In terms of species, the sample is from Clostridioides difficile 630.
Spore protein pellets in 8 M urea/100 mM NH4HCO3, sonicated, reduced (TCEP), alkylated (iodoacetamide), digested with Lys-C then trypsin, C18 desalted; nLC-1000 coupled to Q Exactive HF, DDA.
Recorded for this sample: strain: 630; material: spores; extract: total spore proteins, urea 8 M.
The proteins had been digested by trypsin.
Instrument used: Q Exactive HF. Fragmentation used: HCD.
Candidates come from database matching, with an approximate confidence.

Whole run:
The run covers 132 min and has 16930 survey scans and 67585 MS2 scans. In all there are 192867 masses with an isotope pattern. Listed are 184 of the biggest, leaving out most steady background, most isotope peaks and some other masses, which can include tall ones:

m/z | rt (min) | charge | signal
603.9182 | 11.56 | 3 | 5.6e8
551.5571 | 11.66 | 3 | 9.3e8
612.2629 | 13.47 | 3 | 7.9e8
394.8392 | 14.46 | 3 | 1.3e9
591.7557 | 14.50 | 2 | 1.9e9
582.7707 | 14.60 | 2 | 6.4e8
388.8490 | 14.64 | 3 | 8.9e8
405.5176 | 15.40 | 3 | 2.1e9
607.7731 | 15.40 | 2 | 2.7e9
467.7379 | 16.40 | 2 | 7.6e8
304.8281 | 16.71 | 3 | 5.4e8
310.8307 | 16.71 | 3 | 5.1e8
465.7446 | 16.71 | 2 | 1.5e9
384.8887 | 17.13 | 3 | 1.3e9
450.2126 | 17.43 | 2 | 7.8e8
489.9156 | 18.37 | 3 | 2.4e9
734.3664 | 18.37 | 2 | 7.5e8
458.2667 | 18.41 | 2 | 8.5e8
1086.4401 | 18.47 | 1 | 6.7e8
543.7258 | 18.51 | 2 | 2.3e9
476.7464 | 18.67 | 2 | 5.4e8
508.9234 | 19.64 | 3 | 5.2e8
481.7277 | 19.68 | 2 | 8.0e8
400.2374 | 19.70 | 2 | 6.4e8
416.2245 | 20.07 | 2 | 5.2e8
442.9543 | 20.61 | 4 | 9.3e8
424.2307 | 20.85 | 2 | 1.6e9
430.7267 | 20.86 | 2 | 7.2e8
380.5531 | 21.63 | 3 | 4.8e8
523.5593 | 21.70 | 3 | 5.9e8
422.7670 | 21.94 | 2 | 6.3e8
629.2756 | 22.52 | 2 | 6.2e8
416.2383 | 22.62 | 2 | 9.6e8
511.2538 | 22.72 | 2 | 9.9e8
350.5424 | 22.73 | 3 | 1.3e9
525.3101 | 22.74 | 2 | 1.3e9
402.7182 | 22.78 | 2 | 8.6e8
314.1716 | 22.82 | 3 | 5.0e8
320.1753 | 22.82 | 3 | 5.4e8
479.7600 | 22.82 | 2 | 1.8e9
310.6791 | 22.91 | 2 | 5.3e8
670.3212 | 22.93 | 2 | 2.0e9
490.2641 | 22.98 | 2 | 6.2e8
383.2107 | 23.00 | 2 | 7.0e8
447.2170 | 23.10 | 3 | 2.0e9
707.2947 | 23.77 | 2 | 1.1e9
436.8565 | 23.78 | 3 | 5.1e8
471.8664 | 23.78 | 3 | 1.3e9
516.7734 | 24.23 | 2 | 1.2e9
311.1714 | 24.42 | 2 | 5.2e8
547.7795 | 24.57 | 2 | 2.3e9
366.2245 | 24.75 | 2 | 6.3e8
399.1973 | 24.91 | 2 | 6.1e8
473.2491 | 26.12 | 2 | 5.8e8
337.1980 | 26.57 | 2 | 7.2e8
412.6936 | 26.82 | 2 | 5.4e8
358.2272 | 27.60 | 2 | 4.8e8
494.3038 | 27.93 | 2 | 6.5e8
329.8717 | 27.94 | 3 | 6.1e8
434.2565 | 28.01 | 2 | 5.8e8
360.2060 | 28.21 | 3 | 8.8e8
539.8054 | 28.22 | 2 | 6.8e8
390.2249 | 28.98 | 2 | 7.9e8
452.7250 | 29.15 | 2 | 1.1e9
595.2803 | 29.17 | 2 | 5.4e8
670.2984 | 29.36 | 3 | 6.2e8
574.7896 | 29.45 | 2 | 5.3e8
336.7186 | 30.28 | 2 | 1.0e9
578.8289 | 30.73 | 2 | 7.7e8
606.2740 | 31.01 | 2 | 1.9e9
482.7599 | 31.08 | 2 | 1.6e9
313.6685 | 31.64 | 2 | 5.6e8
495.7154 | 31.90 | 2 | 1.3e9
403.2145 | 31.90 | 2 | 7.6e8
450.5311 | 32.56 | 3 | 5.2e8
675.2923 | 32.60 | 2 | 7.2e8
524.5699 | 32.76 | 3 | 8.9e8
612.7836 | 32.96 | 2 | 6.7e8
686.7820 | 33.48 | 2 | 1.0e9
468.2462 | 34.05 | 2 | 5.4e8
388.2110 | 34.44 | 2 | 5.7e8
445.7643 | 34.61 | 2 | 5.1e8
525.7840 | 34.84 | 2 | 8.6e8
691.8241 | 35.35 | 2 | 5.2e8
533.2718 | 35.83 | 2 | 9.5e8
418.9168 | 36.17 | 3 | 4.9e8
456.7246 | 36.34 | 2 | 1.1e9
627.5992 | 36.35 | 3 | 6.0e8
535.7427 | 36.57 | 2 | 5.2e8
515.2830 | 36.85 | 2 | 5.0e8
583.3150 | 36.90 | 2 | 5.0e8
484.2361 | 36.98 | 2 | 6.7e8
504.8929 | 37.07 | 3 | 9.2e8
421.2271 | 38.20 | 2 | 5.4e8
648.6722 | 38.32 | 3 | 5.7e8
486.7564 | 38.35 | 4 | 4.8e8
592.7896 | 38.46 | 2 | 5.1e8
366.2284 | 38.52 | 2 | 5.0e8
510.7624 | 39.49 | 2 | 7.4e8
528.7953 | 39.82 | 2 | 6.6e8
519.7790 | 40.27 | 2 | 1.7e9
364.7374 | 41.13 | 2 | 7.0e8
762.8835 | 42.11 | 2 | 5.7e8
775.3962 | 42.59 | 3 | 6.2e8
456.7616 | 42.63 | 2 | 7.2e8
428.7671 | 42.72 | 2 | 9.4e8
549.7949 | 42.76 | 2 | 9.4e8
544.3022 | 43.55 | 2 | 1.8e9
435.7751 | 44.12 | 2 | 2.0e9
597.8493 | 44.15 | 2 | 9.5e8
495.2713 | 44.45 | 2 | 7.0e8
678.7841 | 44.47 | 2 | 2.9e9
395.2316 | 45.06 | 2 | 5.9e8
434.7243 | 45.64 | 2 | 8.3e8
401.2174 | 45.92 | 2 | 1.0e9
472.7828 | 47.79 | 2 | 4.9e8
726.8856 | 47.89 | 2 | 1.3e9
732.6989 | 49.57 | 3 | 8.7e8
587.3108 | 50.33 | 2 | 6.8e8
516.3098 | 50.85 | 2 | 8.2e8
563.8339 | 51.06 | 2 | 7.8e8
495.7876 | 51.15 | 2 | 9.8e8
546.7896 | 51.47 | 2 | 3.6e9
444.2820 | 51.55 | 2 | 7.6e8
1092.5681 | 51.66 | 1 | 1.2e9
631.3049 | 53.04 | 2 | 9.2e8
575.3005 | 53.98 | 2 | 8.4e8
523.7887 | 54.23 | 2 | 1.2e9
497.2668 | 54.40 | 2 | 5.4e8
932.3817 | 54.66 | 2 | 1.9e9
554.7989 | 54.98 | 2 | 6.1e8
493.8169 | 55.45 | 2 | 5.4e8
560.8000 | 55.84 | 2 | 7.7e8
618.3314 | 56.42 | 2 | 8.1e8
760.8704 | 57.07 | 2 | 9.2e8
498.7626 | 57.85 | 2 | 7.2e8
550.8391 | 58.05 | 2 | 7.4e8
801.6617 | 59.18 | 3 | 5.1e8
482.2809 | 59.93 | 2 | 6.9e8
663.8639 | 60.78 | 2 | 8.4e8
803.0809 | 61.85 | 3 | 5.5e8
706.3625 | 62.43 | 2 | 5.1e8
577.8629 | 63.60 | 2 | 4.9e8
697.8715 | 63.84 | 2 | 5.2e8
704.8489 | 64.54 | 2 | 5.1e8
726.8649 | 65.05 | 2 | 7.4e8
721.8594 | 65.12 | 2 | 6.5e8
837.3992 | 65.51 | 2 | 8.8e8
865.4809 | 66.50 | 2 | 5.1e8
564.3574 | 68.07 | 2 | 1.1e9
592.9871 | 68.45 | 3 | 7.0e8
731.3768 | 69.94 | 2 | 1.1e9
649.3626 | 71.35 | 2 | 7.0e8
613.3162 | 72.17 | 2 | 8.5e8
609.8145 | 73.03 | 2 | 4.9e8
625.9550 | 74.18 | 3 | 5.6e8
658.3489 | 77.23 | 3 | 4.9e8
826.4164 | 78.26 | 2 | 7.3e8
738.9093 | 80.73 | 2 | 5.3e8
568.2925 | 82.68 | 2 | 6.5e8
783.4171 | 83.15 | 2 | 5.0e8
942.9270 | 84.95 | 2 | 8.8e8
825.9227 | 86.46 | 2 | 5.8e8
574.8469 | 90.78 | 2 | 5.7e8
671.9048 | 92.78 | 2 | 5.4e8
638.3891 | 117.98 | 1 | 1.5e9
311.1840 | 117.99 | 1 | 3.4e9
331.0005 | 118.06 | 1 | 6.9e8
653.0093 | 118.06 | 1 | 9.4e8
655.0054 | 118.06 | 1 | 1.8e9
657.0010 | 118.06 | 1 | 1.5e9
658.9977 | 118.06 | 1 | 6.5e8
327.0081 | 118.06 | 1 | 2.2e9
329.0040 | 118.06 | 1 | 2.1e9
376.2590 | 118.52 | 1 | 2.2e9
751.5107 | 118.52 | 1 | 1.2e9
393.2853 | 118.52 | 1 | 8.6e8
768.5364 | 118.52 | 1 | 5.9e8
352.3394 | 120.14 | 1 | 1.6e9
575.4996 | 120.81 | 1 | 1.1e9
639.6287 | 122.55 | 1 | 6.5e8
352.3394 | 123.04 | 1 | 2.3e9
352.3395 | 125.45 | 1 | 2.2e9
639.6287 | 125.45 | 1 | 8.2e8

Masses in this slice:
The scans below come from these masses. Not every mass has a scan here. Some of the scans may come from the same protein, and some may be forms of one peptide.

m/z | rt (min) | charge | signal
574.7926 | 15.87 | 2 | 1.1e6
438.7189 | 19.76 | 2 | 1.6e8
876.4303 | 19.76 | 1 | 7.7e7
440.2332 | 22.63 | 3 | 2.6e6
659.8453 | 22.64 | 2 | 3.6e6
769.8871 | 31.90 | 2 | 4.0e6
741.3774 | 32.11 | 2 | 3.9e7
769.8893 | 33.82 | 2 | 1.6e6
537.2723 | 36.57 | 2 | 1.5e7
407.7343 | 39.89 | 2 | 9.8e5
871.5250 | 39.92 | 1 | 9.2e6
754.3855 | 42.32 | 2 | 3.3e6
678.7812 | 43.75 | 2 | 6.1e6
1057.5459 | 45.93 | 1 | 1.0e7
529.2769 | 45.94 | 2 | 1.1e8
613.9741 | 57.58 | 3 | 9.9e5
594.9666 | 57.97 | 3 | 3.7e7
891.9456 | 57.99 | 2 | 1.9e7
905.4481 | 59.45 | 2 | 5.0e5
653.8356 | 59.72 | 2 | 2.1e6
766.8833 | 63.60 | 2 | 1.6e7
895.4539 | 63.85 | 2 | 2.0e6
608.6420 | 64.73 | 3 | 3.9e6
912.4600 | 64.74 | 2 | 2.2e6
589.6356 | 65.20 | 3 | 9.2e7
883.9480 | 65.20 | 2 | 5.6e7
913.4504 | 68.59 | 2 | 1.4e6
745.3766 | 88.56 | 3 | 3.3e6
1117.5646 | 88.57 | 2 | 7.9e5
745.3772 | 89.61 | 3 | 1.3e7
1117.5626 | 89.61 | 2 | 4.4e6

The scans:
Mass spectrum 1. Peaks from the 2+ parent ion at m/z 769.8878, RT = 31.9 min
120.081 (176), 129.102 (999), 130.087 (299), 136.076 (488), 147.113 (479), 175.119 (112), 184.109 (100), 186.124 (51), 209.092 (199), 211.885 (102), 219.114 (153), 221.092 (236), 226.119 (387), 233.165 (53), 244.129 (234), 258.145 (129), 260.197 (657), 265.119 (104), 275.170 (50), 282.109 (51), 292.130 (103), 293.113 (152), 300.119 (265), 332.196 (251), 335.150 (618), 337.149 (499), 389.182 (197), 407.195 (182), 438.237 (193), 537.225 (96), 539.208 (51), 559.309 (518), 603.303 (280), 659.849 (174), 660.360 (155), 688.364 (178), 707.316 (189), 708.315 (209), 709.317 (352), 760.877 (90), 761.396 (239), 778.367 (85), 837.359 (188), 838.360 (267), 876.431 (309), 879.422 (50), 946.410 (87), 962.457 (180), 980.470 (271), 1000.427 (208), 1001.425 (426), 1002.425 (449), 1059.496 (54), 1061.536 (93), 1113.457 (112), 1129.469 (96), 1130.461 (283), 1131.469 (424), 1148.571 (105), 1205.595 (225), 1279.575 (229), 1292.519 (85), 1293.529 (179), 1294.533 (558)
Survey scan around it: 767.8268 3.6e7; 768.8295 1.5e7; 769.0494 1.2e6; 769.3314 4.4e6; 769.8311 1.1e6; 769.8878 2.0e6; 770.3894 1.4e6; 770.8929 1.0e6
Sequence: YGLGSK(cam)DTTPSDIK
Estimated confidence: high, 90%
Not ruled out: none close
Assigned peaks:
129.102  y1-H2O
260.197  y2
559.309  y5
136.076  Imm-Y
147.113  y1
876.431  y8
130.087  y1-NH3
603.303  y11++
980.470  b9
300.119  int(PSD)
761.396  y7
221.092  b2
1279.575  b12
1205.595  y11
962.457  b9-H2O
688.364  y13++
659.849  y12++
660.360  y6
258.145  int(LGS)
1148.571  y10
1061.536  y9
760.877  p-H2O++
778.367  b7
1059.496  b10-H2O
282.109  int(PSD-H2O)
879.422  b8

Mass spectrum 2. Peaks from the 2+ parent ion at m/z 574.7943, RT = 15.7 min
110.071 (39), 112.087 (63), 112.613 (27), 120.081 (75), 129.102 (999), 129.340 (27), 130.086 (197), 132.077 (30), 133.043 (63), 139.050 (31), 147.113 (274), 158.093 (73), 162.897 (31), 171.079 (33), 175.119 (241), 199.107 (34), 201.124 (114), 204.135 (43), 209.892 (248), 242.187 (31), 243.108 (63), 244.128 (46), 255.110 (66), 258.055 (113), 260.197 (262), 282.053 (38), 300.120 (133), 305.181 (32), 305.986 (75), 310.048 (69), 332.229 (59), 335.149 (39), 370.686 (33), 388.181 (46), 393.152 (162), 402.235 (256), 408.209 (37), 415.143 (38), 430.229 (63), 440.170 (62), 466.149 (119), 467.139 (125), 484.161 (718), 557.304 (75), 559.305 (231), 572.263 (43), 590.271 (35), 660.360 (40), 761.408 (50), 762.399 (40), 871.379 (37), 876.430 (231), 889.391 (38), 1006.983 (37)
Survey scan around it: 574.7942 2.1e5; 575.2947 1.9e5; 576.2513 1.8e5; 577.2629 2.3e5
Relative to scan 1, this peptide measures about 390.19 Da lighter. The peaks in common include that scan's y1, y2, y5, y6, y7 and y8. Moved by the same mass: that scan's b7 to 388.181 (b4 here), b9 to 590.271 (b6 here), b12 to 889.391 (b9 here).
Sequence: GSKDTTPSDIK
Estimated confidence: very high, 99%
Not ruled out: none close
Assigned peaks:
129.102  y1-H2O
147.113  y1
260.197  y2
876.430  y8
559.305  y5
130.086  y1-NH3
300.120  int(PSD)
761.408  y7
388.181  b4
572.263  b6-H2O
660.360  y6
889.391  b9
871.379  b9-H2O
590.271  b6
242.187  y2-H2O

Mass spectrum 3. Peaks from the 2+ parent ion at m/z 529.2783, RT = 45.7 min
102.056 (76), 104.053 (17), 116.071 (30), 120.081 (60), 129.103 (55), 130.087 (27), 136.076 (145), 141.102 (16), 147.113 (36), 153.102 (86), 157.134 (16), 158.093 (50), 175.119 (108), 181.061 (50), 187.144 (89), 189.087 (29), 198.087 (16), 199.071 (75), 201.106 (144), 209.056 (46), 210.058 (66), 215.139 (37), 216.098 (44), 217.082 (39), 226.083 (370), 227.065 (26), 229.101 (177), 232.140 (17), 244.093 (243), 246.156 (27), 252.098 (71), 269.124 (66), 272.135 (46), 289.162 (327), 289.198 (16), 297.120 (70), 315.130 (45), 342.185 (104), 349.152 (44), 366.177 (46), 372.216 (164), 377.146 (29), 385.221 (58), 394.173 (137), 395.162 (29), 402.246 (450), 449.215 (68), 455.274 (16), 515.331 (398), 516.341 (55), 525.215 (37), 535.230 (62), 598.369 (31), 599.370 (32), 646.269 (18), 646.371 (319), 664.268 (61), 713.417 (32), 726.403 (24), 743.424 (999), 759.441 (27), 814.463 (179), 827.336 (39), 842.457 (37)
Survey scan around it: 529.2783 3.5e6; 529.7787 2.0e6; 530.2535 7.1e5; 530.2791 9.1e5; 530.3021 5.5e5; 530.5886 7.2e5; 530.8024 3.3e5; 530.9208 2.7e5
Sequence: ENAPMIIGGR
Estimated confidence: very high, 99%
Not ruled out: none close
Assigned peaks:
743.424  y7
402.246  y4
515.331  y5
226.083  b2-H2O
289.162  y3
646.371  y6
244.093  b2
814.463  y8
229.101  int(PM)
372.216  y7++
201.106  int(PM-CO)
394.173  b4-H2O
175.119  y1
342.185  int(PMI)
102.056  a1
297.120  b3-H2O
385.221  y4-NH3
158.093  y1-NH3
272.135  y3-NH3
315.130  b3
216.098  a2
525.215  b5-H2O
227.065  b2-NH3
726.403  y7-NH3
104.053  Imm-M
232.140  y2

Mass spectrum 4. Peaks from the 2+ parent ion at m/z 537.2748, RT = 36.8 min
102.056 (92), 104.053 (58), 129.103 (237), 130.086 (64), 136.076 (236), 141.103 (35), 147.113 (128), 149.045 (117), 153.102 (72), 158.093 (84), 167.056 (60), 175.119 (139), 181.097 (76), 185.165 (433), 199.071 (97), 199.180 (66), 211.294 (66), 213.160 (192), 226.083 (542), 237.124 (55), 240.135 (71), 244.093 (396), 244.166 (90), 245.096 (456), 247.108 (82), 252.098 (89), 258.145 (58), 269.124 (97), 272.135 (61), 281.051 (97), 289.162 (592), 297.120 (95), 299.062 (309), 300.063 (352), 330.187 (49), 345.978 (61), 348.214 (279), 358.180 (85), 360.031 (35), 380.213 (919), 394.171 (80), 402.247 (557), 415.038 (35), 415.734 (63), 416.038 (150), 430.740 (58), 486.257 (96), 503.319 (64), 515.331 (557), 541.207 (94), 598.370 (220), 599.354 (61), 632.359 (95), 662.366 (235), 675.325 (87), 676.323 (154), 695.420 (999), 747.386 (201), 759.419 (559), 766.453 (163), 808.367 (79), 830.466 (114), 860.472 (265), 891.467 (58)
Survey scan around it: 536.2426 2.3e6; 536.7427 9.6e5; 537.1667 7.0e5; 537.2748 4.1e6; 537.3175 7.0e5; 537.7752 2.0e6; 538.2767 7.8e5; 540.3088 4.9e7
Relative to scan 3, the neutral mass is about 15.99 Da heavier. Shared peaks include that scan's b2, y1, y3, y4 and y5. Shifted by that mass, divided by the ion's charge: scan 3's y6 to 662.366, y7 to 759.419, y7++ to 380.213.
Sequence: ENAPM(ox)IIGGR
Estimated confidence: very high, 99%
Not ruled out: none close
Assigned peaks:
695.420  y7-CH4SO
380.213  y7++
289.162  y3
759.419  y7
402.247  y4
515.331  y5
226.083  b2-H2O
245.096  int(PM(ox))
244.093  b2
348.214  y7-CH4SO++
662.366  y6
598.370  y6-CH4SO
766.453  y8-CH4SO
175.119  y1
297.120  b3-H2O
541.207  b5-H2O
102.056  a1
358.180  int(PM(ox)I)
158.093  y1-NH3
394.171  b4-H2O
415.734  y8++
272.135  y3-NH3
104.053  Imm-M

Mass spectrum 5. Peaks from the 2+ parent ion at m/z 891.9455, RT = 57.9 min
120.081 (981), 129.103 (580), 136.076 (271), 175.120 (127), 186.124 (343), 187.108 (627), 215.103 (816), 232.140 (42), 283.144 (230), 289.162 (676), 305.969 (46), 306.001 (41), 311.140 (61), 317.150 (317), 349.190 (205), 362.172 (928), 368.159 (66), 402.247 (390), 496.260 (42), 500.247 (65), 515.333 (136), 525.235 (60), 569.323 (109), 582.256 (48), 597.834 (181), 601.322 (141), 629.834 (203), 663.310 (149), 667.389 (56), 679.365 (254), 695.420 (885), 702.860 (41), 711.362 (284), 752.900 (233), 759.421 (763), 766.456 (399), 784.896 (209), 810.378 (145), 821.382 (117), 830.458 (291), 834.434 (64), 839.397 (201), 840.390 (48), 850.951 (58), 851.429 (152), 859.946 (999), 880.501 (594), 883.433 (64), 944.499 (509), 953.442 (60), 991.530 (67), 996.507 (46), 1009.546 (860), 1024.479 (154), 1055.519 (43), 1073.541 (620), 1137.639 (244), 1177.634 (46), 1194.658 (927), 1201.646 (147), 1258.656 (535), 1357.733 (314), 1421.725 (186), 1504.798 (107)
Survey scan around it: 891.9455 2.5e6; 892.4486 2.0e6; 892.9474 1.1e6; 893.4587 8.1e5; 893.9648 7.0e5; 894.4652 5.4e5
Compared with scan 4, this peptide measures about 709.34 Da heavier. Shared peaks include scan 4's y1, y3, y4, y5 and y7. Moved by the same mass: that scan's b2 to 953.442 (b8 here).
Sequence: DVFYGKENAPM(ox)IIGGR
Estimated confidence: very high, 99%
Not ruled out: none close
Assigned peaks:
859.946  p-CH4SO++
120.081  Imm-F
362.172  b3
1194.658  y12-CH4SO
695.420  y7-CH4SO
1009.546  y10-CH4SO
215.103  b2
759.421  y7
289.162  y3
187.108  a2
1073.541  y10
880.501  y9-CH4SO
1258.656  y12
944.499  y9
766.456  y8-CH4SO
402.247  y4
186.124  int(GK)
1357.733  y13-CH4SO
830.458  y8
711.362  y13++
136.076  Imm-Y
679.365  y13-CH4SO++
1137.639  y11-CH4SO
752.900  y14-CH4SO++
283.144  int(FY-CO)
784.896  y14++
349.190  int(YGK)
629.834  y12++
839.397  b7
1421.725  y13
597.834  y12-CH4SO++
1024.479  b9
1201.646  y11
601.322  y11++
515.333  y5
175.120  y1
821.382  b7-H2O
569.323  y11-CH4SO++
1504.798  y14-CH4SO
368.159  int(FYG)
834.434  y15++
883.433  p-NH3++
311.140  int(FY)
525.235  b4
953.442  b8
582.256  b5
496.260  int(FYGK)
232.140  y2
702.860  y13-NH3++

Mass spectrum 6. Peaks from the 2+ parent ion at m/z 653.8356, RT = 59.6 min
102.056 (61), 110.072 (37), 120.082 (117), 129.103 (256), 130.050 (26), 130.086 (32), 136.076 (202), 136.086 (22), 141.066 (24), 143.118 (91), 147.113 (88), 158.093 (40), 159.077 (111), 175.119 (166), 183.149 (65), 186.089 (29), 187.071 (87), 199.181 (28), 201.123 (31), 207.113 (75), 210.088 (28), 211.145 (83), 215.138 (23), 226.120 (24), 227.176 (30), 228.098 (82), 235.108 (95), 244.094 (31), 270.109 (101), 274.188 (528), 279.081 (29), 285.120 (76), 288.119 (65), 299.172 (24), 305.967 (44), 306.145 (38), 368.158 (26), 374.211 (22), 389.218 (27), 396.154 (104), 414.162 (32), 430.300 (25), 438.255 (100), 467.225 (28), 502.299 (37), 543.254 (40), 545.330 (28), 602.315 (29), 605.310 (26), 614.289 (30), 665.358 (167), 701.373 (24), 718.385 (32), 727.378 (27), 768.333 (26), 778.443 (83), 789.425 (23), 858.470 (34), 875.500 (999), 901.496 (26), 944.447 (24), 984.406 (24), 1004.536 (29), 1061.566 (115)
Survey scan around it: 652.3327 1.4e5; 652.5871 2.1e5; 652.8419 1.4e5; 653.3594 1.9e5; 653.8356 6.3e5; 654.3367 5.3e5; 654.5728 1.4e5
Sequence: GSTGEPLYLDVR
Estimated confidence: very high, 99%
Not ruled out: none close
Assigned peaks:
875.500  y7
274.188  y2
136.076  Imm-Y
665.358  y5
175.119  y1
1061.566  y9
159.077  int(TG)
270.109  int(TGE-H2O)
438.255  y7++
187.071  int(GE)
211.145  int(PL)
778.443  y6
228.098  b3-H2O
285.120  b4-H2O
183.149  int(PL-CO)
288.119  int(TGE)
102.056  Imm-E
158.093  y1-NH3
502.299  y4
858.470  y7-NH3
414.162  b5-H2O
602.315  int(PLYLD)
1004.536  y8
389.218  y3
141.066  int(TG-H2O)
374.211  int(PLY)

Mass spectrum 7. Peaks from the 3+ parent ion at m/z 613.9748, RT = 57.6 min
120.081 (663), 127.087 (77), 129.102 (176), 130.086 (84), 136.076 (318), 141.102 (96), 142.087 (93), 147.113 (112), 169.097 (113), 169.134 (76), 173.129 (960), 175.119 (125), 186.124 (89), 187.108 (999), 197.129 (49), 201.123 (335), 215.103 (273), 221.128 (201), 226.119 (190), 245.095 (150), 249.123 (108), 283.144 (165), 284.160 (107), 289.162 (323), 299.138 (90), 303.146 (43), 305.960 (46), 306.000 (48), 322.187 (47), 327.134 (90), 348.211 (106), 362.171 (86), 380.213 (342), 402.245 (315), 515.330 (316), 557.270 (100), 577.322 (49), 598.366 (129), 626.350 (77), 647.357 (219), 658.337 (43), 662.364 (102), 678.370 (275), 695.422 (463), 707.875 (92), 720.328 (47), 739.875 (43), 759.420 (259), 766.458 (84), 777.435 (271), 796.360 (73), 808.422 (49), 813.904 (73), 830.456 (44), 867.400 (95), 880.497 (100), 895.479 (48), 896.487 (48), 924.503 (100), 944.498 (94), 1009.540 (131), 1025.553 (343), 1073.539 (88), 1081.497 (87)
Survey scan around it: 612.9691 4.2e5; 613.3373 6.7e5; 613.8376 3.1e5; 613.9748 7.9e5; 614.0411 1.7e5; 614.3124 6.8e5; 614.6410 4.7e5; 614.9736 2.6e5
Against scan 5, the neutral mass is about 57.03 Da heavier. Shared peaks include that scan's y1, y3, y4, y5, y7, y8, y9 and y10. Moved by the same mass, divided by the ion's charge: that scan's b9 to 1081.497, y12++ to 658.337, y13++ to 739.875.
Sequence: DVFYGK(cam)ENAPM(ox)IIGGR
Estimated confidence: moderate, 70%
Not ruled out: none close
Assigned peaks:
187.108  a2
120.081  Imm-F
695.422  y7-CH4SO
380.213  y7++
289.162  y3
136.076  Imm-Y
515.330  y5
402.245  y4
215.103  b2
759.420  y7
245.095  int(PM(ox))
1009.540  y10-CH4SO
598.366  y6-CH4SO
175.119  y1
169.097  int(AP)
348.211  y7-CH4SO++
662.364  y6
880.497  y9-CH4SO
141.102  int(AP-CO)
944.498  y9
707.875  y13-CH4SO++
1073.539  y10
1081.497  b9
362.171  b3
766.458  y8-CH4SO
830.456  y8
658.337  y12++
739.875  y13++

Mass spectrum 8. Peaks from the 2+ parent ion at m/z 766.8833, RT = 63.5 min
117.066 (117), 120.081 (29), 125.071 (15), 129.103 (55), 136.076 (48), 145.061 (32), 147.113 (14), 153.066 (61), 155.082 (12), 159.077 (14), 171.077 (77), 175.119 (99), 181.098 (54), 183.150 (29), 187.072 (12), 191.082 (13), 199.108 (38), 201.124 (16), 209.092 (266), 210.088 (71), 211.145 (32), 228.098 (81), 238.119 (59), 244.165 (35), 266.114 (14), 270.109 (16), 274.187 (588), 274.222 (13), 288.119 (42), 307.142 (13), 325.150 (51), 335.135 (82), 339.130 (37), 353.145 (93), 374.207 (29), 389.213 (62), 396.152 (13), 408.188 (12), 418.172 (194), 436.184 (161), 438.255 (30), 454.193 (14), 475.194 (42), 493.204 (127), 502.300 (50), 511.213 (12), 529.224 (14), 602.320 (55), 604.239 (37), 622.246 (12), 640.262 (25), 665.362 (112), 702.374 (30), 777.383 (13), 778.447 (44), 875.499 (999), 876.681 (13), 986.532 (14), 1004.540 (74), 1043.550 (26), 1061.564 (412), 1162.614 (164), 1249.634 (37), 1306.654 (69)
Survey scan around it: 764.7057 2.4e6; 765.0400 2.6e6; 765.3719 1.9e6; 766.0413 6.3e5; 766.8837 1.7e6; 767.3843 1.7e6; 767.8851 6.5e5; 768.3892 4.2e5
Against scan 6, this peptide measures about 226.10 Da heavier. Shared peaks include that scan's y3, y4, y5, y6, y7, y7++, y8 and y9.
Sequence: EPGSTGEPLYLDVR
Estimated confidence: very high, 99%
Not ruled out: none close
Assigned peaks:
875.499  y7
274.187  y2
1061.564  y9
209.092  b2-H2O
1162.614  y10
117.066  int(GS-CO)
665.362  y5
175.119  y1
353.145  b4-H2O
1004.540  y8
1306.654  y12
389.213  y3
602.320  int(PLYLD)
502.300  y4
136.076  Imm-Y
778.447  y6
288.119  int(TGE)
199.108  a2
1249.634  y11
211.145  int(PL)
145.061  int(GS)
438.255  y7++
702.374  y13++
183.150  int(PL-CO)
374.207  int(PLY)
1043.550  y9-H2O
640.262  b7-H2O
270.109  int(TGE-H2O)
159.077  int(TG)
266.114  b3-H2O
454.193  b5-H2O
986.532  y8-H2O
529.224  b6
155.082  int(PG)
511.213  b6-H2O
187.072  int(GE)

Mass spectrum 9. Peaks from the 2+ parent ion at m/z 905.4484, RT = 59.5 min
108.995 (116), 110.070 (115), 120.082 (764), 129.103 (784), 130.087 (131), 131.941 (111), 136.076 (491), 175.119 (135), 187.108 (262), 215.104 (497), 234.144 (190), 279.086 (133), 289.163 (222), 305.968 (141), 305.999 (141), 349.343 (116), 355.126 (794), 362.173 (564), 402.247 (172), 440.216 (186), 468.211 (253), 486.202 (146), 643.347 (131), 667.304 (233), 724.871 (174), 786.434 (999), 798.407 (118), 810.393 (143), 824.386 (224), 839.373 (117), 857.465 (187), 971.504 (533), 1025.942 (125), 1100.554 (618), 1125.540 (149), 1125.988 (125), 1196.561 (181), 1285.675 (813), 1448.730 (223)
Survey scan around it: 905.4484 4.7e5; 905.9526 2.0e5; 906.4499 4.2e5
Sequence: unassigned

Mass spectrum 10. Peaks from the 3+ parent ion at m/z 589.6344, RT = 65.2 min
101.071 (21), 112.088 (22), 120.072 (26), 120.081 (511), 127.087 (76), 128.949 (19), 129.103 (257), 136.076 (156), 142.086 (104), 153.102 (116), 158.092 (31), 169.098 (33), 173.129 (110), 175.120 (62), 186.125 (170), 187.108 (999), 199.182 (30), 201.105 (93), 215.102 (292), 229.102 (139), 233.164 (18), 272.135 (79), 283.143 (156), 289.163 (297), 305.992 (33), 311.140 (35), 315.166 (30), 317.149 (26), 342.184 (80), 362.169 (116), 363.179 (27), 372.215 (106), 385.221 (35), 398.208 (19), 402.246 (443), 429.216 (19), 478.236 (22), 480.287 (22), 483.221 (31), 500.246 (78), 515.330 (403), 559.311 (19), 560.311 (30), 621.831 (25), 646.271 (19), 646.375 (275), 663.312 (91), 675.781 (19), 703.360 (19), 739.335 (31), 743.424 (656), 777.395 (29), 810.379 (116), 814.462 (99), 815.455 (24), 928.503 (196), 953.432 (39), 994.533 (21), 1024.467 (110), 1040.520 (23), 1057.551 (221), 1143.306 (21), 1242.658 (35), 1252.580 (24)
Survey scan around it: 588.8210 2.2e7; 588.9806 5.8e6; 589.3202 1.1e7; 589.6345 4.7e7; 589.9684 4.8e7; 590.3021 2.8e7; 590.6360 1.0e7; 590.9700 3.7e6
Relative to scan 5, the neutral mass is about 16.00 Da lighter. The peaks in common include that scan's b2, b3, b8, b9, y1, y3, y4 and y5. Shifted by that mass: scan 5's y7 to 743.424, y8 to 814.462, y9 to 928.503, y10 to 1057.551, y12 to 1242.658.
Sequence: DVFYGKENAPMIIGGR
Estimated confidence: very high, 99%
Not ruled out: none close
Assigned peaks:
187.108  a2
743.424  y7
120.081  Imm-F
402.246  y4
515.330  y5
289.163  y3
215.102  b2
646.375  y6
1057.551  y10
928.503  y9
186.125  int(GK)
136.076  Imm-Y
283.143  int(FY-CO)
229.102  int(PM)
362.169  b3
1024.467  b9
372.215  y7++
814.462  y8
201.105  int(PM-CO)
342.184  int(PMI)
272.135  y3-NH3
175.120  y1
953.432  b8
385.221  y4-NH3
311.140  int(FY)
1242.658  y12
169.098  int(AP)
158.092  y1-NH3
315.166  int(GKE)
621.831  y12++
1252.580  b11
1040.520  y10-NH3
112.088  Imm-R-NH3
703.360  y13++

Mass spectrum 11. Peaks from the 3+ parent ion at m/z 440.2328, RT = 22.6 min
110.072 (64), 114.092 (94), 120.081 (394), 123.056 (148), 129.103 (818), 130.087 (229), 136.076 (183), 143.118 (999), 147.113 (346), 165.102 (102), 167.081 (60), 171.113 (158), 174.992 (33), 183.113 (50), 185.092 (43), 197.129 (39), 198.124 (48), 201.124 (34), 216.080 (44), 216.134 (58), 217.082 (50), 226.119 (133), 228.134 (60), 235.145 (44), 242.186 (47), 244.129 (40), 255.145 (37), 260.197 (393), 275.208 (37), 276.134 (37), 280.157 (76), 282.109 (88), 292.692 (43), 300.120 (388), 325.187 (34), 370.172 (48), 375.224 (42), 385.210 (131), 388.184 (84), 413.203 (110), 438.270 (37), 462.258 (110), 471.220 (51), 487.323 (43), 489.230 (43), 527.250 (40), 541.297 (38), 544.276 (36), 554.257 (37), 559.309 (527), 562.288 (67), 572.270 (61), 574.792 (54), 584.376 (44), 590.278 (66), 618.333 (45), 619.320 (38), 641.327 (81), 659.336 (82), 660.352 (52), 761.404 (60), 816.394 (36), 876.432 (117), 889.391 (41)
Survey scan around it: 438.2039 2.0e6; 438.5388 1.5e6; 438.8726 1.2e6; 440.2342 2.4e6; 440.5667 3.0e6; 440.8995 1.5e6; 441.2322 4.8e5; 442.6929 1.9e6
Relative to scan 2, this peptide measures about 170.10 Da heavier. Shared peaks include scan 2's y1, y2, y5, y6, y7 and y8.
Sequence: GLGSKDTTPSDIK
Estimated confidence: very high, 99%
Not ruled out: none close
Assigned peaks:
143.118  a2
129.103  y1-H2O
559.309  y5
260.197  y2
300.120  int(PSD)
147.113  y1
130.087  y1-NH3
171.113  b2
876.432  y8
413.203  int(PSDI)
462.258  y4
282.109  int(PSD-H2O)
388.184  int(GSKD)
659.336  b7
641.327  b7-H2O
280.157  y5++
761.404  y7
228.134  b3
167.081  int(PS-H2O)
216.134  int(SK)
574.792  y11++
660.352  y6
217.082  int(DT)
198.124  int(SK-H2O)
242.186  y2-H2O
185.092  int(PS)
375.224  y3
244.129  int(KD)
541.297  y5-H2O

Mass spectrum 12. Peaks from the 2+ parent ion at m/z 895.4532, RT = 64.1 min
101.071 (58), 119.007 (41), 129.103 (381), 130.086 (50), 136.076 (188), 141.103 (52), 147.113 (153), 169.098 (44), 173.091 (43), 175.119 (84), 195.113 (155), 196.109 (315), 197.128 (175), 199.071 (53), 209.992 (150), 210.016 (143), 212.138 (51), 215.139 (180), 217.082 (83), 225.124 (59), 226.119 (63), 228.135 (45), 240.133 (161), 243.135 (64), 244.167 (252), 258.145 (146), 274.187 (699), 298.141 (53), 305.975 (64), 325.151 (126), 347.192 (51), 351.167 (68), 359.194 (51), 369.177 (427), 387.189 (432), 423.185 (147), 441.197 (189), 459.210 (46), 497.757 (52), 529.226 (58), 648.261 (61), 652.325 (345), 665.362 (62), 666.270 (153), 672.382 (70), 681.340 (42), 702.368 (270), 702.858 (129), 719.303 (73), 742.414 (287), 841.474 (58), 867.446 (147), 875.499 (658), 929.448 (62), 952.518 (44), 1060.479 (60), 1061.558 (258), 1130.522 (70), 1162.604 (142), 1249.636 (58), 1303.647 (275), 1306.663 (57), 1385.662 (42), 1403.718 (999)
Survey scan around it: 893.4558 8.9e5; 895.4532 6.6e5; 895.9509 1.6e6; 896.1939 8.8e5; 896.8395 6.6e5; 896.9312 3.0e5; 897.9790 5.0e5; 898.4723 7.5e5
Compared with scan 8, this peptide measures about 257.14 Da heavier. Recurring here: that scan's y2, y5, y7, y9, y10, y11, y12 and y13++.
Sequence: (fo)-TKEPGSTGEPLYLDVR
Estimated confidence: high, 90%
Not ruled out: none close
Assigned peaks:
1403.718  y13
274.187  y2
875.499  y7
387.189  b3
369.177  b3-H2O
702.368  y13++
1061.558  y9
136.076  Imm-Y
240.133  b2-H2O
258.145  b2
1162.604  y10
175.119  y1
665.362  y5
1249.636  y11
529.226  int(PGSTGE)
1306.663  y12
359.194  a3

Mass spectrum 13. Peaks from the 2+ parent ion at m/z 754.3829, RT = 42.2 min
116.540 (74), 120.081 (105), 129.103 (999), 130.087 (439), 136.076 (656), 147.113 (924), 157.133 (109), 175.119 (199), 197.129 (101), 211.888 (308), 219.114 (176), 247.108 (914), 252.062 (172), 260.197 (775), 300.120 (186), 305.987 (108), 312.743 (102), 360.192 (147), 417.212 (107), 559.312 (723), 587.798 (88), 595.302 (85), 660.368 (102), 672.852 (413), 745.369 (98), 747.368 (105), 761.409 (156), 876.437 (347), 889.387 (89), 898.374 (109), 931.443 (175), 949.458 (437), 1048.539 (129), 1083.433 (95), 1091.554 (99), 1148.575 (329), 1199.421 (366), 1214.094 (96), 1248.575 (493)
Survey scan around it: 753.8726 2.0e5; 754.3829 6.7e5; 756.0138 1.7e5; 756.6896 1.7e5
Against scan 1, this peptide measures about 31.01 Da lighter. The peaks in common include that scan's y1, y2, y5, y6, y7 and y8. Shifted by that mass: that scan's b7 to 747.368, b9 to 949.458, b12 to 1248.575.
Sequence: (+26)-YGLGSKDTTPSDIK
Estimated confidence: moderate, 65%
Not ruled out: none close
Assigned peaks:
129.103  y1-H2O
147.113  y1
247.108  b2
260.197  y2
559.312  y5
136.076  Imm-Y
1248.575  b12
130.087  y1-NH3
949.458  b9
876.437  y8
1148.575  y11
300.120  int(PSD)
219.114  a2
931.443  b9-H2O
761.409  y7
360.192  b3
417.212  b4
747.368  b7
660.368  y6
1091.554  y10
745.369  p-H2O++

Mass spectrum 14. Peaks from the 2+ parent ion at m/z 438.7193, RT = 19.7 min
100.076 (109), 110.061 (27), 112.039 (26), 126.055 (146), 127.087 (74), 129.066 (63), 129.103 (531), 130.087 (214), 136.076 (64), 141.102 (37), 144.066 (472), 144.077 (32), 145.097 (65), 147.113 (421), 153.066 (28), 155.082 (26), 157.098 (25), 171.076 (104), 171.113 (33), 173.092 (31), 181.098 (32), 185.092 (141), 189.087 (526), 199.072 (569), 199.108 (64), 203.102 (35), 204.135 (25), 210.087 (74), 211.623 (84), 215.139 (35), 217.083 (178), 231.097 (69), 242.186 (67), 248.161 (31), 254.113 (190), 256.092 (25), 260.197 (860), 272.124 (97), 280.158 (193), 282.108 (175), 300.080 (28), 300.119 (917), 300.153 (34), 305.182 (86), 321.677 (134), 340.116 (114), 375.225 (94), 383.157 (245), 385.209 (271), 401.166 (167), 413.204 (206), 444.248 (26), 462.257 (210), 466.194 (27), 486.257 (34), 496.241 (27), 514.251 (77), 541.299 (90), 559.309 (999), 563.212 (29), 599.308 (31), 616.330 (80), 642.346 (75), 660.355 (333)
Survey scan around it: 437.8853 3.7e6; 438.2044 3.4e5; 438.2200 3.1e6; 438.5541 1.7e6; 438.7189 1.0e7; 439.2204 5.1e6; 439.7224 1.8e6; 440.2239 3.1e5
Relative to scan 2, the neutral mass is about 272.15 Da lighter. Shared peaks include scan 2's y1, y2, y5 and y6.
Sequence: DTTPSDIK
Estimated confidence: very high, 99%
Not ruled out: none close
Assigned peaks:
559.309  y5
300.119  b3-H2O
260.197  y2
199.072  b2-H2O
129.103  y1-H2O
189.087  a2
147.113  y1
660.355  y6
130.087  y1-NH3
462.257  y4
413.204  int(PSDI)
280.158  y5++
217.083  b2
401.166  int(TPSD)
185.092  int(PS)
321.677  y6-H2O++
375.225  y3
541.299  y5-H2O
642.346  y6-H2O
242.186  y2-H2O
199.108  int(TP)
203.102  int(TT)
300.153  int(TTP)
171.113  int(TP-CO)
181.098  int(TP-H2O)
444.248  y4-H2O
157.098  int(PS-CO)

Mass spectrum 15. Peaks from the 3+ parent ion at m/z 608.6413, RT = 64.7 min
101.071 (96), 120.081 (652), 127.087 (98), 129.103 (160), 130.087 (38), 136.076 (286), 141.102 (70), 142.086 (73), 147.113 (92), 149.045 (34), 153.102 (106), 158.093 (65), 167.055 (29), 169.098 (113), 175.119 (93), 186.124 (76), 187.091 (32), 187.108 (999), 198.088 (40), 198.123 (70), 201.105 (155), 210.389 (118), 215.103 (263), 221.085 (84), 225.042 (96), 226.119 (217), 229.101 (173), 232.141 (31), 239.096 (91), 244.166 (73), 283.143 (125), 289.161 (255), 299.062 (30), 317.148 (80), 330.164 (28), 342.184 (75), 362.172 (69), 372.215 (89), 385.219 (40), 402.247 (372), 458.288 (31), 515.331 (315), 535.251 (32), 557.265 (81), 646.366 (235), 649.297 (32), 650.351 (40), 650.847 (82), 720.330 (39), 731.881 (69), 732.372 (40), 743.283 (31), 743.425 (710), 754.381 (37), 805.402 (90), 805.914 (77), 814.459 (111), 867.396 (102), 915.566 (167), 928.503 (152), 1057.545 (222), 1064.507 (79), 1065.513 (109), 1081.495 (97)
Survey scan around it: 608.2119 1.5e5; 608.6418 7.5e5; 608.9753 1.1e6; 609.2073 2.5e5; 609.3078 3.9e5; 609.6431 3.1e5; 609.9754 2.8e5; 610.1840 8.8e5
Compared with scan 10, the neutral mass is about 57.02 Da heavier. The peaks in common include scan 10's y4, y5, y6, y7, y7++, y8, y9 and y10. Moved by the same mass, divided by the ion's charge: that scan's b9 to 1081.495, y12++ to 650.351, y13++ to 731.881.
Sequence: DVFYGK(cam)ENAPMIIGGR
Estimated confidence: moderate, 70%
Not ruled out: none close
Assigned peaks:
187.108  a2
743.425  y7
120.081  Imm-F
402.247  y4
515.331  y5
136.076  Imm-Y
215.103  b2
289.161  y3
646.366  y6
1057.545  y10
229.101  int(PM)
201.105  int(PM-CO)
928.503  y9
169.098  int(AP)
814.459  y8
1081.495  b9
175.119  y1
805.402  y14++
372.215  y7++
342.184  int(PMI)
141.102  int(AP-CO)
362.172  b3
731.881  y13++
158.093  y1-NH3
385.219  y4-NH3
650.351  y12++
535.251  int(YGK(cam)E)
232.141  y2

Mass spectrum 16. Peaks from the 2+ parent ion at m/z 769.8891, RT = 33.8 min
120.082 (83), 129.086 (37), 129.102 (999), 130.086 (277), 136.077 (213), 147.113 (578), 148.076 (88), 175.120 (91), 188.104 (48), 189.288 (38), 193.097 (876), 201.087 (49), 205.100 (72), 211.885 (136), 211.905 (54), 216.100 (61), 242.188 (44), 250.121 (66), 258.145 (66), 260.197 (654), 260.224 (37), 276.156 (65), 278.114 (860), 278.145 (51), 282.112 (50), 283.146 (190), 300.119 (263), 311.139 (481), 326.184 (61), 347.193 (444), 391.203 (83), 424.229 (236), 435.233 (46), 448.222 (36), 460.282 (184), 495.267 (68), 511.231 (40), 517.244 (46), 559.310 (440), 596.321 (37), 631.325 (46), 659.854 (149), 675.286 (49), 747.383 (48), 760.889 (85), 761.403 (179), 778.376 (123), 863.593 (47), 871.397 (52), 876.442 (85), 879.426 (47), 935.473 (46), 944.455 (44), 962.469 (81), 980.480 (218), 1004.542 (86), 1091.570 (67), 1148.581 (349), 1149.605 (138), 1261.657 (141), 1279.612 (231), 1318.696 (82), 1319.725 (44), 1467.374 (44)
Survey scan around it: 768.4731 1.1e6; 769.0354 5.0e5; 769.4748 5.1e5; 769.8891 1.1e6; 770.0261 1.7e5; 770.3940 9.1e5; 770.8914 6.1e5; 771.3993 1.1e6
The same precursor as scan 1, but 2 min later. A modification may sit on another residue here, which would move the fragments between the two sites. The peaks in common include that scan's b7, b8, b9, y1, y2, y5, y7 and y8.
Sequence: (cam)-YGLGSKDTTPSDIK
Estimated confidence: moderate, 80%
Not ruled out: none close
Assigned peaks:
129.102  y1-H2O
193.097  a1
278.114  b2
260.197  y2
147.113  y1
559.310  y5
1148.581  y11
130.086  y1-NH3
300.119  int(PSD)
980.480  b9
136.077  Imm-Y
761.403  y7
659.854  y13++
1261.657  y12
778.376  b7
1004.542  y9
760.889  p-H2O++
876.442  y8
391.203  b3
1318.696  y13
962.469  b9-H2O
1091.570  y10
250.121  a2
258.145  int(LGS)
282.112  int(PSD-H2O)
879.426  b8
517.244  b5-H2O
631.325  y12++
242.188  y2-H2O
448.222  b4

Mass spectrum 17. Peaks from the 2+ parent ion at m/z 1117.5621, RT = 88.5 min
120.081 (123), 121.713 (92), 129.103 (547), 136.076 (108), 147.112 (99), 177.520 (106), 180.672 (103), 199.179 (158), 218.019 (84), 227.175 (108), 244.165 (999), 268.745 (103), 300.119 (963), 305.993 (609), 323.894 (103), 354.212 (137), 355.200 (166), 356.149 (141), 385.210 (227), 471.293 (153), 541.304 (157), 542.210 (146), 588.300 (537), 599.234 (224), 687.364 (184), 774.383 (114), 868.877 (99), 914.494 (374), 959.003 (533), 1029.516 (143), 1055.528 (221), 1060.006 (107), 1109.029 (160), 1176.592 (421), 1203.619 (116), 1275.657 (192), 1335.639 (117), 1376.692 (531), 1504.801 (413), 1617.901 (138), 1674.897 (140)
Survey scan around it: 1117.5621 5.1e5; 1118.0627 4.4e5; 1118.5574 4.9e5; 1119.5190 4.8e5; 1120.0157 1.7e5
Compared with scan 14, the neutral mass is about 1357.69 Da heavier. Recurring here: that scan's y1. Moved by the same mass, divided by the ion's charge: that scan's y2 to 1617.901 (y14 here), y5++ to 959.003 (y17++ here).
Sequence: DTTPSDIKTVFDNLVSEQPK
Estimated confidence: very high, 99%
Not ruled out: none close
Assigned peaks:
244.165  y2
300.119  b3-H2O
129.103  y1-H2O
588.300  y5
959.003  y17++
1376.692  y12
1176.592  y10
1504.801  y13
914.494  y8
599.234  b6-H2O
1275.657  y11
687.364  y6
355.200  y3-NH3
1029.516  y9
1617.901  y14
354.212  y3-H2O
120.081  Imm-F
774.383  b14++
147.112  y1

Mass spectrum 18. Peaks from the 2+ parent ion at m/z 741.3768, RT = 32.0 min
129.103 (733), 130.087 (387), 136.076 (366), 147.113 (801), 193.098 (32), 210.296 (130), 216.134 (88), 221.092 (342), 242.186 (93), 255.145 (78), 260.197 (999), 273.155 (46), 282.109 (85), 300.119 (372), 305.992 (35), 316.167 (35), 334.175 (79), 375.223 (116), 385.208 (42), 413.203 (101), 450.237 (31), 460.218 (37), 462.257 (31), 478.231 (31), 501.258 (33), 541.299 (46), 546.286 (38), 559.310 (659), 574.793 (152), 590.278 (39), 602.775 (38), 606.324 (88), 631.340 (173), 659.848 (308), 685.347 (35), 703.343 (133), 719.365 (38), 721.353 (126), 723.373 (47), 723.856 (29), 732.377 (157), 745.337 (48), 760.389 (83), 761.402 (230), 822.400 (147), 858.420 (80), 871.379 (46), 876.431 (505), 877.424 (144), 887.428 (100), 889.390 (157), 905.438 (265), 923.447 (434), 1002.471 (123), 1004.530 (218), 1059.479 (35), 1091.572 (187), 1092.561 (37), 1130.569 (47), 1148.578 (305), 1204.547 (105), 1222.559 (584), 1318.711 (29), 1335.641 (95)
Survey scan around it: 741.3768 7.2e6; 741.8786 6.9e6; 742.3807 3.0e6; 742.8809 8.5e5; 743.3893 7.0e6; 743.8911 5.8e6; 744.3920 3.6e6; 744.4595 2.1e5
Against scan 1, the neutral mass is about 57.02 Da lighter. Shared peaks include that scan's b2, y1, y2, y5, y7 and y8. Moved by the same mass: that scan's b7 to 721.353, b8 to 822.400, b9 to 923.447, b12 to 1222.559, y9 to 1004.530.
Sequence: YGLGSKDTTPSDIK
Estimated confidence: very high, 99%
Not ruled out: none close
Assigned peaks:
260.197  y2
147.113  y1
129.103  y1-H2O
559.310  y5
1222.559  b12
876.431  y8
923.447  b9
130.087  y1-NH3
300.119  int(PSD)
136.076  Imm-Y
221.092  b2
659.848  y13++
1148.578  y11
905.438  b9-H2O
761.402  y7
1004.530  y9
631.340  y12++
732.377  p-H2O++
574.793  y11++
822.400  b8
703.343  b7-H2O
721.353  b7
375.223  y3
1204.547  b12-H2O
413.203  int(PSDI)
1335.641  b13
242.186  y2-H2O
606.324  b6
216.134  int(SK)
282.109  int(PSD-H2O)
858.420  y8-H2O
334.175  b3
255.145  int(GSK-H2O)
1130.569  y11-H2O
541.299  y5-H2O
273.155  int(GSK)
602.775  b12-H2O++
546.286  y10++
460.218  b5-H2O
316.167  b3-H2O
193.098  a2
450.237  a5
462.257  y4
478.231  b5

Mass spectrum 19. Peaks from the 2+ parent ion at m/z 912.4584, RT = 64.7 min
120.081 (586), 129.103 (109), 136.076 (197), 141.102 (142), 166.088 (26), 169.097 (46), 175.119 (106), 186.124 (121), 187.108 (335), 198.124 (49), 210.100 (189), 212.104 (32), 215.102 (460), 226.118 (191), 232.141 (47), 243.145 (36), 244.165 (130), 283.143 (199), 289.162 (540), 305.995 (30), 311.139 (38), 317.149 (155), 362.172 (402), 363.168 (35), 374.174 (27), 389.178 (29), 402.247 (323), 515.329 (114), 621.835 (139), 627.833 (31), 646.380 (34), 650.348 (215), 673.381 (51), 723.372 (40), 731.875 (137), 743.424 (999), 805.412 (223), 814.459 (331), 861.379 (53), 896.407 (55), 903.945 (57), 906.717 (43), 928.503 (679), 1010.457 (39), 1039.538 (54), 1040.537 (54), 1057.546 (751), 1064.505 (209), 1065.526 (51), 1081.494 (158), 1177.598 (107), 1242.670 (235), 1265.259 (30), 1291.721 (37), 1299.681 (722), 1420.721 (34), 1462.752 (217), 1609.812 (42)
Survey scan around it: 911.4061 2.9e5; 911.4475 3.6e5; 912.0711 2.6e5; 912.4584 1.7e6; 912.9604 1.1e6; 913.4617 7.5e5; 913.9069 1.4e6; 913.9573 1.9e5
Compared with scan 10, this peptide measures about 57.02 Da heavier. The peaks in common include scan 10's y3, y4, y5, y6, y7, y8, y9 and y10. Moved by the same mass, divided by the ion's charge: scan 10's b8 to 1010.457, b9 to 1081.494, y12 to 1299.681, y12++ to 650.348, y13++ to 731.875.
Sequence: DVFYGK(cam)ENAPMIIGGR
Estimated confidence: high, 90%
Not ruled out: none close
Assigned peaks:
743.424  y7
1057.546  y10
1299.681  y12
928.503  y9
120.081  Imm-F
289.162  y3
215.102  b2
362.172  b3
187.108  a2
814.459  y8
402.247  y4
1242.670  y11
805.412  y14++
1462.752  y13
650.348  y12++
283.143  int(NAP)
136.076  Imm-Y
1081.494  b9
141.102  int(AP-CO)
621.835  y11++
731.875  y13++
515.329  y5
175.119  y1
903.945  p-NH3++
896.407  b7
1040.537  y10-H2O isotope
1039.538  y10-H2O
232.141  y2
169.097  int(AP)
1609.812  y14
723.372  y13-NH3++
1010.457  b8
311.139  int(FY)
243.145  int(GK(cam))
646.380  y6

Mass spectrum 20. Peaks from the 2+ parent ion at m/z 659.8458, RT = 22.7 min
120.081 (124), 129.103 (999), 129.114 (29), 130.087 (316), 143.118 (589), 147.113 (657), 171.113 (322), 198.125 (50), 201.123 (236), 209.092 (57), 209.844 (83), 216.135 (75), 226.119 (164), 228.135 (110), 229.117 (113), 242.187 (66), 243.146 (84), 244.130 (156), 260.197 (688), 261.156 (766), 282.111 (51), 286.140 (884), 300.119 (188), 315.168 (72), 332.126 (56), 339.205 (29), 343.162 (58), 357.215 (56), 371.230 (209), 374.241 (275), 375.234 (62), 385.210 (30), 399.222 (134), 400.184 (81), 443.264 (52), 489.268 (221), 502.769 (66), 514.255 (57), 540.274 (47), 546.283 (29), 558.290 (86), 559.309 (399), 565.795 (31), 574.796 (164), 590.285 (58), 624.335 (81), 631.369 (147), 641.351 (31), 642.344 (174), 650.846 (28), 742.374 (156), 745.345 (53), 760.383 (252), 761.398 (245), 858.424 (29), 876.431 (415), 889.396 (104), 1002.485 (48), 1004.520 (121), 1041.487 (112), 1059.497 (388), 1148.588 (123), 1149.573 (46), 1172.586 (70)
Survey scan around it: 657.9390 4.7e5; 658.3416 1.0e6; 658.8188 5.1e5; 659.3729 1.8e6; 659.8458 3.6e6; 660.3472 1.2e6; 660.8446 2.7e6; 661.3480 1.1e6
The same neutral mass as scan 11, at another charge and at about the same time. Shared peaks include that scan's b2, b3, y1, y2, y5, y7, y8 and y11++.
Sequence: GLGSKDTTPSDIK
Estimated confidence: very high, 99%
Not ruled out: none close
Assigned peaks:
129.103  y1-H2O
286.140  int(TPS)
260.197  y2
147.113  y1
143.118  a2
876.431  y8
559.309  y5
1059.497  b11
171.113  b2
130.087  y1-NH3
760.383  b8
761.398  y7
201.123  int(DI-CO)
300.119  int(PSD)
642.344  y6-H2O
574.796  y11++
742.374  b8-H2O
244.130  int(KD)
1148.588  y11
1004.520  y9
229.117  int(DI)
1041.487  b11-H2O
228.135  b3
558.290  b6
216.135  int(SK)
315.168  b4
1172.586  b12
502.769  y9++
242.187  y2-H2O
357.215  y3-H2O
443.264  b5
282.111  int(PSD-H2O)
198.125  int(SK-H2O)
540.274  b6-H2O
565.795  y11-H2O++
858.424  y8-H2O
546.283  y10++
650.846  p-H2O++

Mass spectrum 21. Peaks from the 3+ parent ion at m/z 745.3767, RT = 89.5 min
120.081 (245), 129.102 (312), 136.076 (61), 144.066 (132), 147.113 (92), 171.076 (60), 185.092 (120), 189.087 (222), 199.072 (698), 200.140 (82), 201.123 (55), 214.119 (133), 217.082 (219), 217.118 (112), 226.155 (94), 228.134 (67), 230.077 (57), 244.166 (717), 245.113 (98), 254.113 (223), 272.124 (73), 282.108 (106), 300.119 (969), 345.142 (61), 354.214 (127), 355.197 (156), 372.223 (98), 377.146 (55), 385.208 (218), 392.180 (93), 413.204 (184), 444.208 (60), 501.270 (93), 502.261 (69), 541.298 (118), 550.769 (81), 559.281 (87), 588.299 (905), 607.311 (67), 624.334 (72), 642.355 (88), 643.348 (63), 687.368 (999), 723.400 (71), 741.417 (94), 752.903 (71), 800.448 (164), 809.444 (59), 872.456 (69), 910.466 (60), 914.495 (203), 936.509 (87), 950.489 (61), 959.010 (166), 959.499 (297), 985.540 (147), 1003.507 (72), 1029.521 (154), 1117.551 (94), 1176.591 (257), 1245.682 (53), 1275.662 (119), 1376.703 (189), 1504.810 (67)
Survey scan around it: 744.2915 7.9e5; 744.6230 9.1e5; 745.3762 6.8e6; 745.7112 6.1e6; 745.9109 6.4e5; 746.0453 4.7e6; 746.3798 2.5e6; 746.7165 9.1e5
The same neutral mass as scan 17, at another charge. Shared peaks include that scan's y6, y8, y9, y10, y11, y12, y13 and y17++.
Sequence: DTTPSDIKTVFDNLVSEQPK
Estimated confidence: very high, 99%
Not ruled out: none close
Assigned peaks:
687.368  y6
300.119  b3-H2O
588.299  y5
244.166  y2
199.072  b2-H2O
129.102  y1-H2O
1176.591  y10
120.081  Imm-F
189.087  a2
217.082  b2
914.495  y8
1376.703  y12
413.204  int(PSDI)
959.010  y17++
800.448  y7
355.197  y3-NH3
1029.521  y9
354.214  y3-H2O
185.092  int(PS)
1275.662  y11
541.298  int(PSDIK)
372.223  y3
226.155  y2-H2O
501.270  y4
147.113  y1
200.140  int(NL-CO)
752.903  y13++
1504.810  y13
228.134  int(NL)
345.142  int(SEQ)
950.489  y17-NH3++
444.208  int(VSEQ)
910.466  y16++
809.444  y14++
230.077  int(DN)
377.146  int(FDN)
201.123  int(TV)

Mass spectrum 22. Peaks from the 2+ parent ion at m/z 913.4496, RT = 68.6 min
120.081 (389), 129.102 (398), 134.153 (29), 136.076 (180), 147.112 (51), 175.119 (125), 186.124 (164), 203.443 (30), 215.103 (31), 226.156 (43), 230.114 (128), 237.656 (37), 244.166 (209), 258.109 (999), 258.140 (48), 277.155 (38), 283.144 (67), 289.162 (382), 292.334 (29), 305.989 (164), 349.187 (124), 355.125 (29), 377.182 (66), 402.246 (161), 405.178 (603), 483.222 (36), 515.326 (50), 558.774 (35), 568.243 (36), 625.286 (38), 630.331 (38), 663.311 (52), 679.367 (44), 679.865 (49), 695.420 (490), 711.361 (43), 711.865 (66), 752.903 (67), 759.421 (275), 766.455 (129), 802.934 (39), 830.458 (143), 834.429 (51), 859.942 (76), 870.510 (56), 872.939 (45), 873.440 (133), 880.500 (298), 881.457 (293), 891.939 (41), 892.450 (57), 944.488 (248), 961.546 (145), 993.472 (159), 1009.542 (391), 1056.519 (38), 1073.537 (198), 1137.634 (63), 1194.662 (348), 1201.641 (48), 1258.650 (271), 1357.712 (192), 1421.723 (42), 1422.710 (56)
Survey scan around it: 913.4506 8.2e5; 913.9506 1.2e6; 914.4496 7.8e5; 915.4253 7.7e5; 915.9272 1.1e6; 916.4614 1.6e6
Compared with scan 5, the neutral mass is about 43.01 Da heavier. Shared peaks include that scan's y8, y9, y10, y11, y12, y13, y13++ and y15++. Moved by the same mass: that scan's b2 to 258.109, b3 to 405.178, b4 to 568.243.
Sequence: (carb)-DVFYGKENAPM(ox)IIGGR
Estimated confidence: high, 85%
Not ruled out: none close
Assigned peaks:
258.109  b2
405.178  b3
695.420  y7-CH4SO
1009.542  y10-CH4SO
120.081  Imm-F
289.162  y3
1194.662  y12-CH4SO
880.500  y9-CH4SO
881.457  p-CH4SO++
759.421  y7
1258.650  y12
944.488  y9
1073.537  y10
136.076  Imm-Y
186.124  int(GK)
402.246  y4
830.458  y8
766.455  y8-CH4SO
230.114  a2
175.119  y1
349.187  int(YGK)
711.865  y13++ isotope
377.182  a3
1137.634  y11-CH4SO
834.429  y15++
515.326  y5
679.865  y13-CH4SO++ isotope
1201.641  y11
679.367  y13-CH4SO++
711.361  y13++
1421.723  y13
1056.519  y10-NH3
568.243  b4

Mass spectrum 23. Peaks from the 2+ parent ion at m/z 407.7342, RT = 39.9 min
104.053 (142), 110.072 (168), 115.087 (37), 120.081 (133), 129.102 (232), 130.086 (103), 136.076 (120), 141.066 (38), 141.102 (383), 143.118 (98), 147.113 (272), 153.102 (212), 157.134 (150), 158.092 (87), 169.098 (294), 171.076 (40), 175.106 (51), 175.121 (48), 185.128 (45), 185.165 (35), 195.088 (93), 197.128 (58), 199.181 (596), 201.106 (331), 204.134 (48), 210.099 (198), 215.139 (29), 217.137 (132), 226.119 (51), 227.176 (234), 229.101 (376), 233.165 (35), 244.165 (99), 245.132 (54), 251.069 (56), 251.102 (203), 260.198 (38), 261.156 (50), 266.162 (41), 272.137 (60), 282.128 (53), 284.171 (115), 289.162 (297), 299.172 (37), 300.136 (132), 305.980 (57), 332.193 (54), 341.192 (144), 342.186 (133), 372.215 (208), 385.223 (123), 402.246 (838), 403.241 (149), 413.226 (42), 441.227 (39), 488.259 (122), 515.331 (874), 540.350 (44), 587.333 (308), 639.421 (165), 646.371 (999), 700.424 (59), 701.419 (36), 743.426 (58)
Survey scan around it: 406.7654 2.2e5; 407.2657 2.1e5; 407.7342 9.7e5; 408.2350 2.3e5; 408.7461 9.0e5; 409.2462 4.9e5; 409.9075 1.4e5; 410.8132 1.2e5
Compared with scan 3, this peptide measures about 243.09 Da lighter. Recurring here: that scan's y1, y3, y4, y5, y6, y7 and y7++.
Sequence: APMIIGGR
Estimated confidence: very high, 99%
Not ruled out: none close
Assigned peaks:
646.371  y6
515.331  y5
402.246  y4
199.181  int(II-CO)
141.102  a2
229.101  int(PM)
201.106  int(PM-CO)
289.162  y3
169.098  b2
227.176  int(II)
372.215  y7++
104.053  Imm-M
342.186  int(PMI)
217.137  int(MI-CO)
300.136  b3
385.223  y4-NH3
158.092  y1-NH3
272.137  y3-NH3
743.426  y7
245.132  int(MI)
282.128  b3-H2O
175.121  y1
413.226  b4

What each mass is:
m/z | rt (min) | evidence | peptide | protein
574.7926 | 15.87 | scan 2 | GSKDTTPSDIK | pfo
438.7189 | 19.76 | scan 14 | DTTPSDIK | pfo
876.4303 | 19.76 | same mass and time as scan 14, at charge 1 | DTTPSDIK | pfo
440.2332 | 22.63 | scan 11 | GLGSKDTTPSDIK | pfo
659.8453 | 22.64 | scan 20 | GLGSKDTTPSDIK | pfo
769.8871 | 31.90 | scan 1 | YGLGSK(cam)DTTPSDIK | pfo
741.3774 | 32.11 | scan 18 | YGLGSKDTTPSDIK | pfo
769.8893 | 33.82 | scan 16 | (cam)-YGLGSKDTTPSDIK (uncertain) | pfo, if the peptide is right
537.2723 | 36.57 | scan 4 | ENAPM(ox)IIGGR | pfo
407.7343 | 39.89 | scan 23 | APMIIGGR | pfo
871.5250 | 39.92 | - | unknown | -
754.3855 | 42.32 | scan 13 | (+26)-YGLGSKDTTPSDIK (uncertain) | pfo, if the peptide is right
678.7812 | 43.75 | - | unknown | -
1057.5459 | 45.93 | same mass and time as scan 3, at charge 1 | ENAPMIIGGR | pfo
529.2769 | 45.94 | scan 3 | ENAPMIIGGR | pfo
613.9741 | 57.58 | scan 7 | DVFYGK(cam)ENAPM(ox)IIGGR (uncertain) | pfo, if the peptide is right
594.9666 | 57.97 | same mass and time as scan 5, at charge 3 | DVFYGKENAPM(ox)IIGGR | pfo
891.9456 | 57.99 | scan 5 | DVFYGKENAPM(ox)IIGGR | pfo
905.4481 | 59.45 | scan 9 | unknown | -
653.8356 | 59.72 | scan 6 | GSTGEPLYLDVR | pfo
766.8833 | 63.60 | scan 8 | EPGSTGEPLYLDVR | pfo
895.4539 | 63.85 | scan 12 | (fo)-TKEPGSTGEPLYLDVR | pfo
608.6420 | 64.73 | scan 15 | DVFYGK(cam)ENAPMIIGGR (uncertain) | pfo, if the peptide is right
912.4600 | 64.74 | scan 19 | DVFYGK(cam)ENAPMIIGGR | pfo
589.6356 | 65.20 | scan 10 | DVFYGKENAPMIIGGR | pfo
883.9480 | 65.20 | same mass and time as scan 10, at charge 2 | DVFYGKENAPMIIGGR | pfo
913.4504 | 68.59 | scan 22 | (carb)-DVFYGKENAPM(ox)IIGGR | pfo
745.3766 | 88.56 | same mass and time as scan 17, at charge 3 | DTTPSDIKTVFDNLVSEQPK | pfo
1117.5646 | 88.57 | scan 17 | DTTPSDIKTVFDNLVSEQPK | pfo
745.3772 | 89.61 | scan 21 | DTTPSDIKTVFDNLVSEQPK | pfo
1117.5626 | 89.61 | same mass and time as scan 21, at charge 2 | DTTPSDIKTVFDNLVSEQPK | pfo

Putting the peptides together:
- Scans 1, 2, 3, 4, 5, 6, 8, 10, 11, 12, 14, 17, 18, 19, 20, 21, 22 and 23: 11 peptides of Pyruvate:ferredoxin oxidoreductase (pfo, Q183B6). These scans cover residues 330-387 of its 1179 residues. Scans 7, 13, 15 and 16 may belong here too.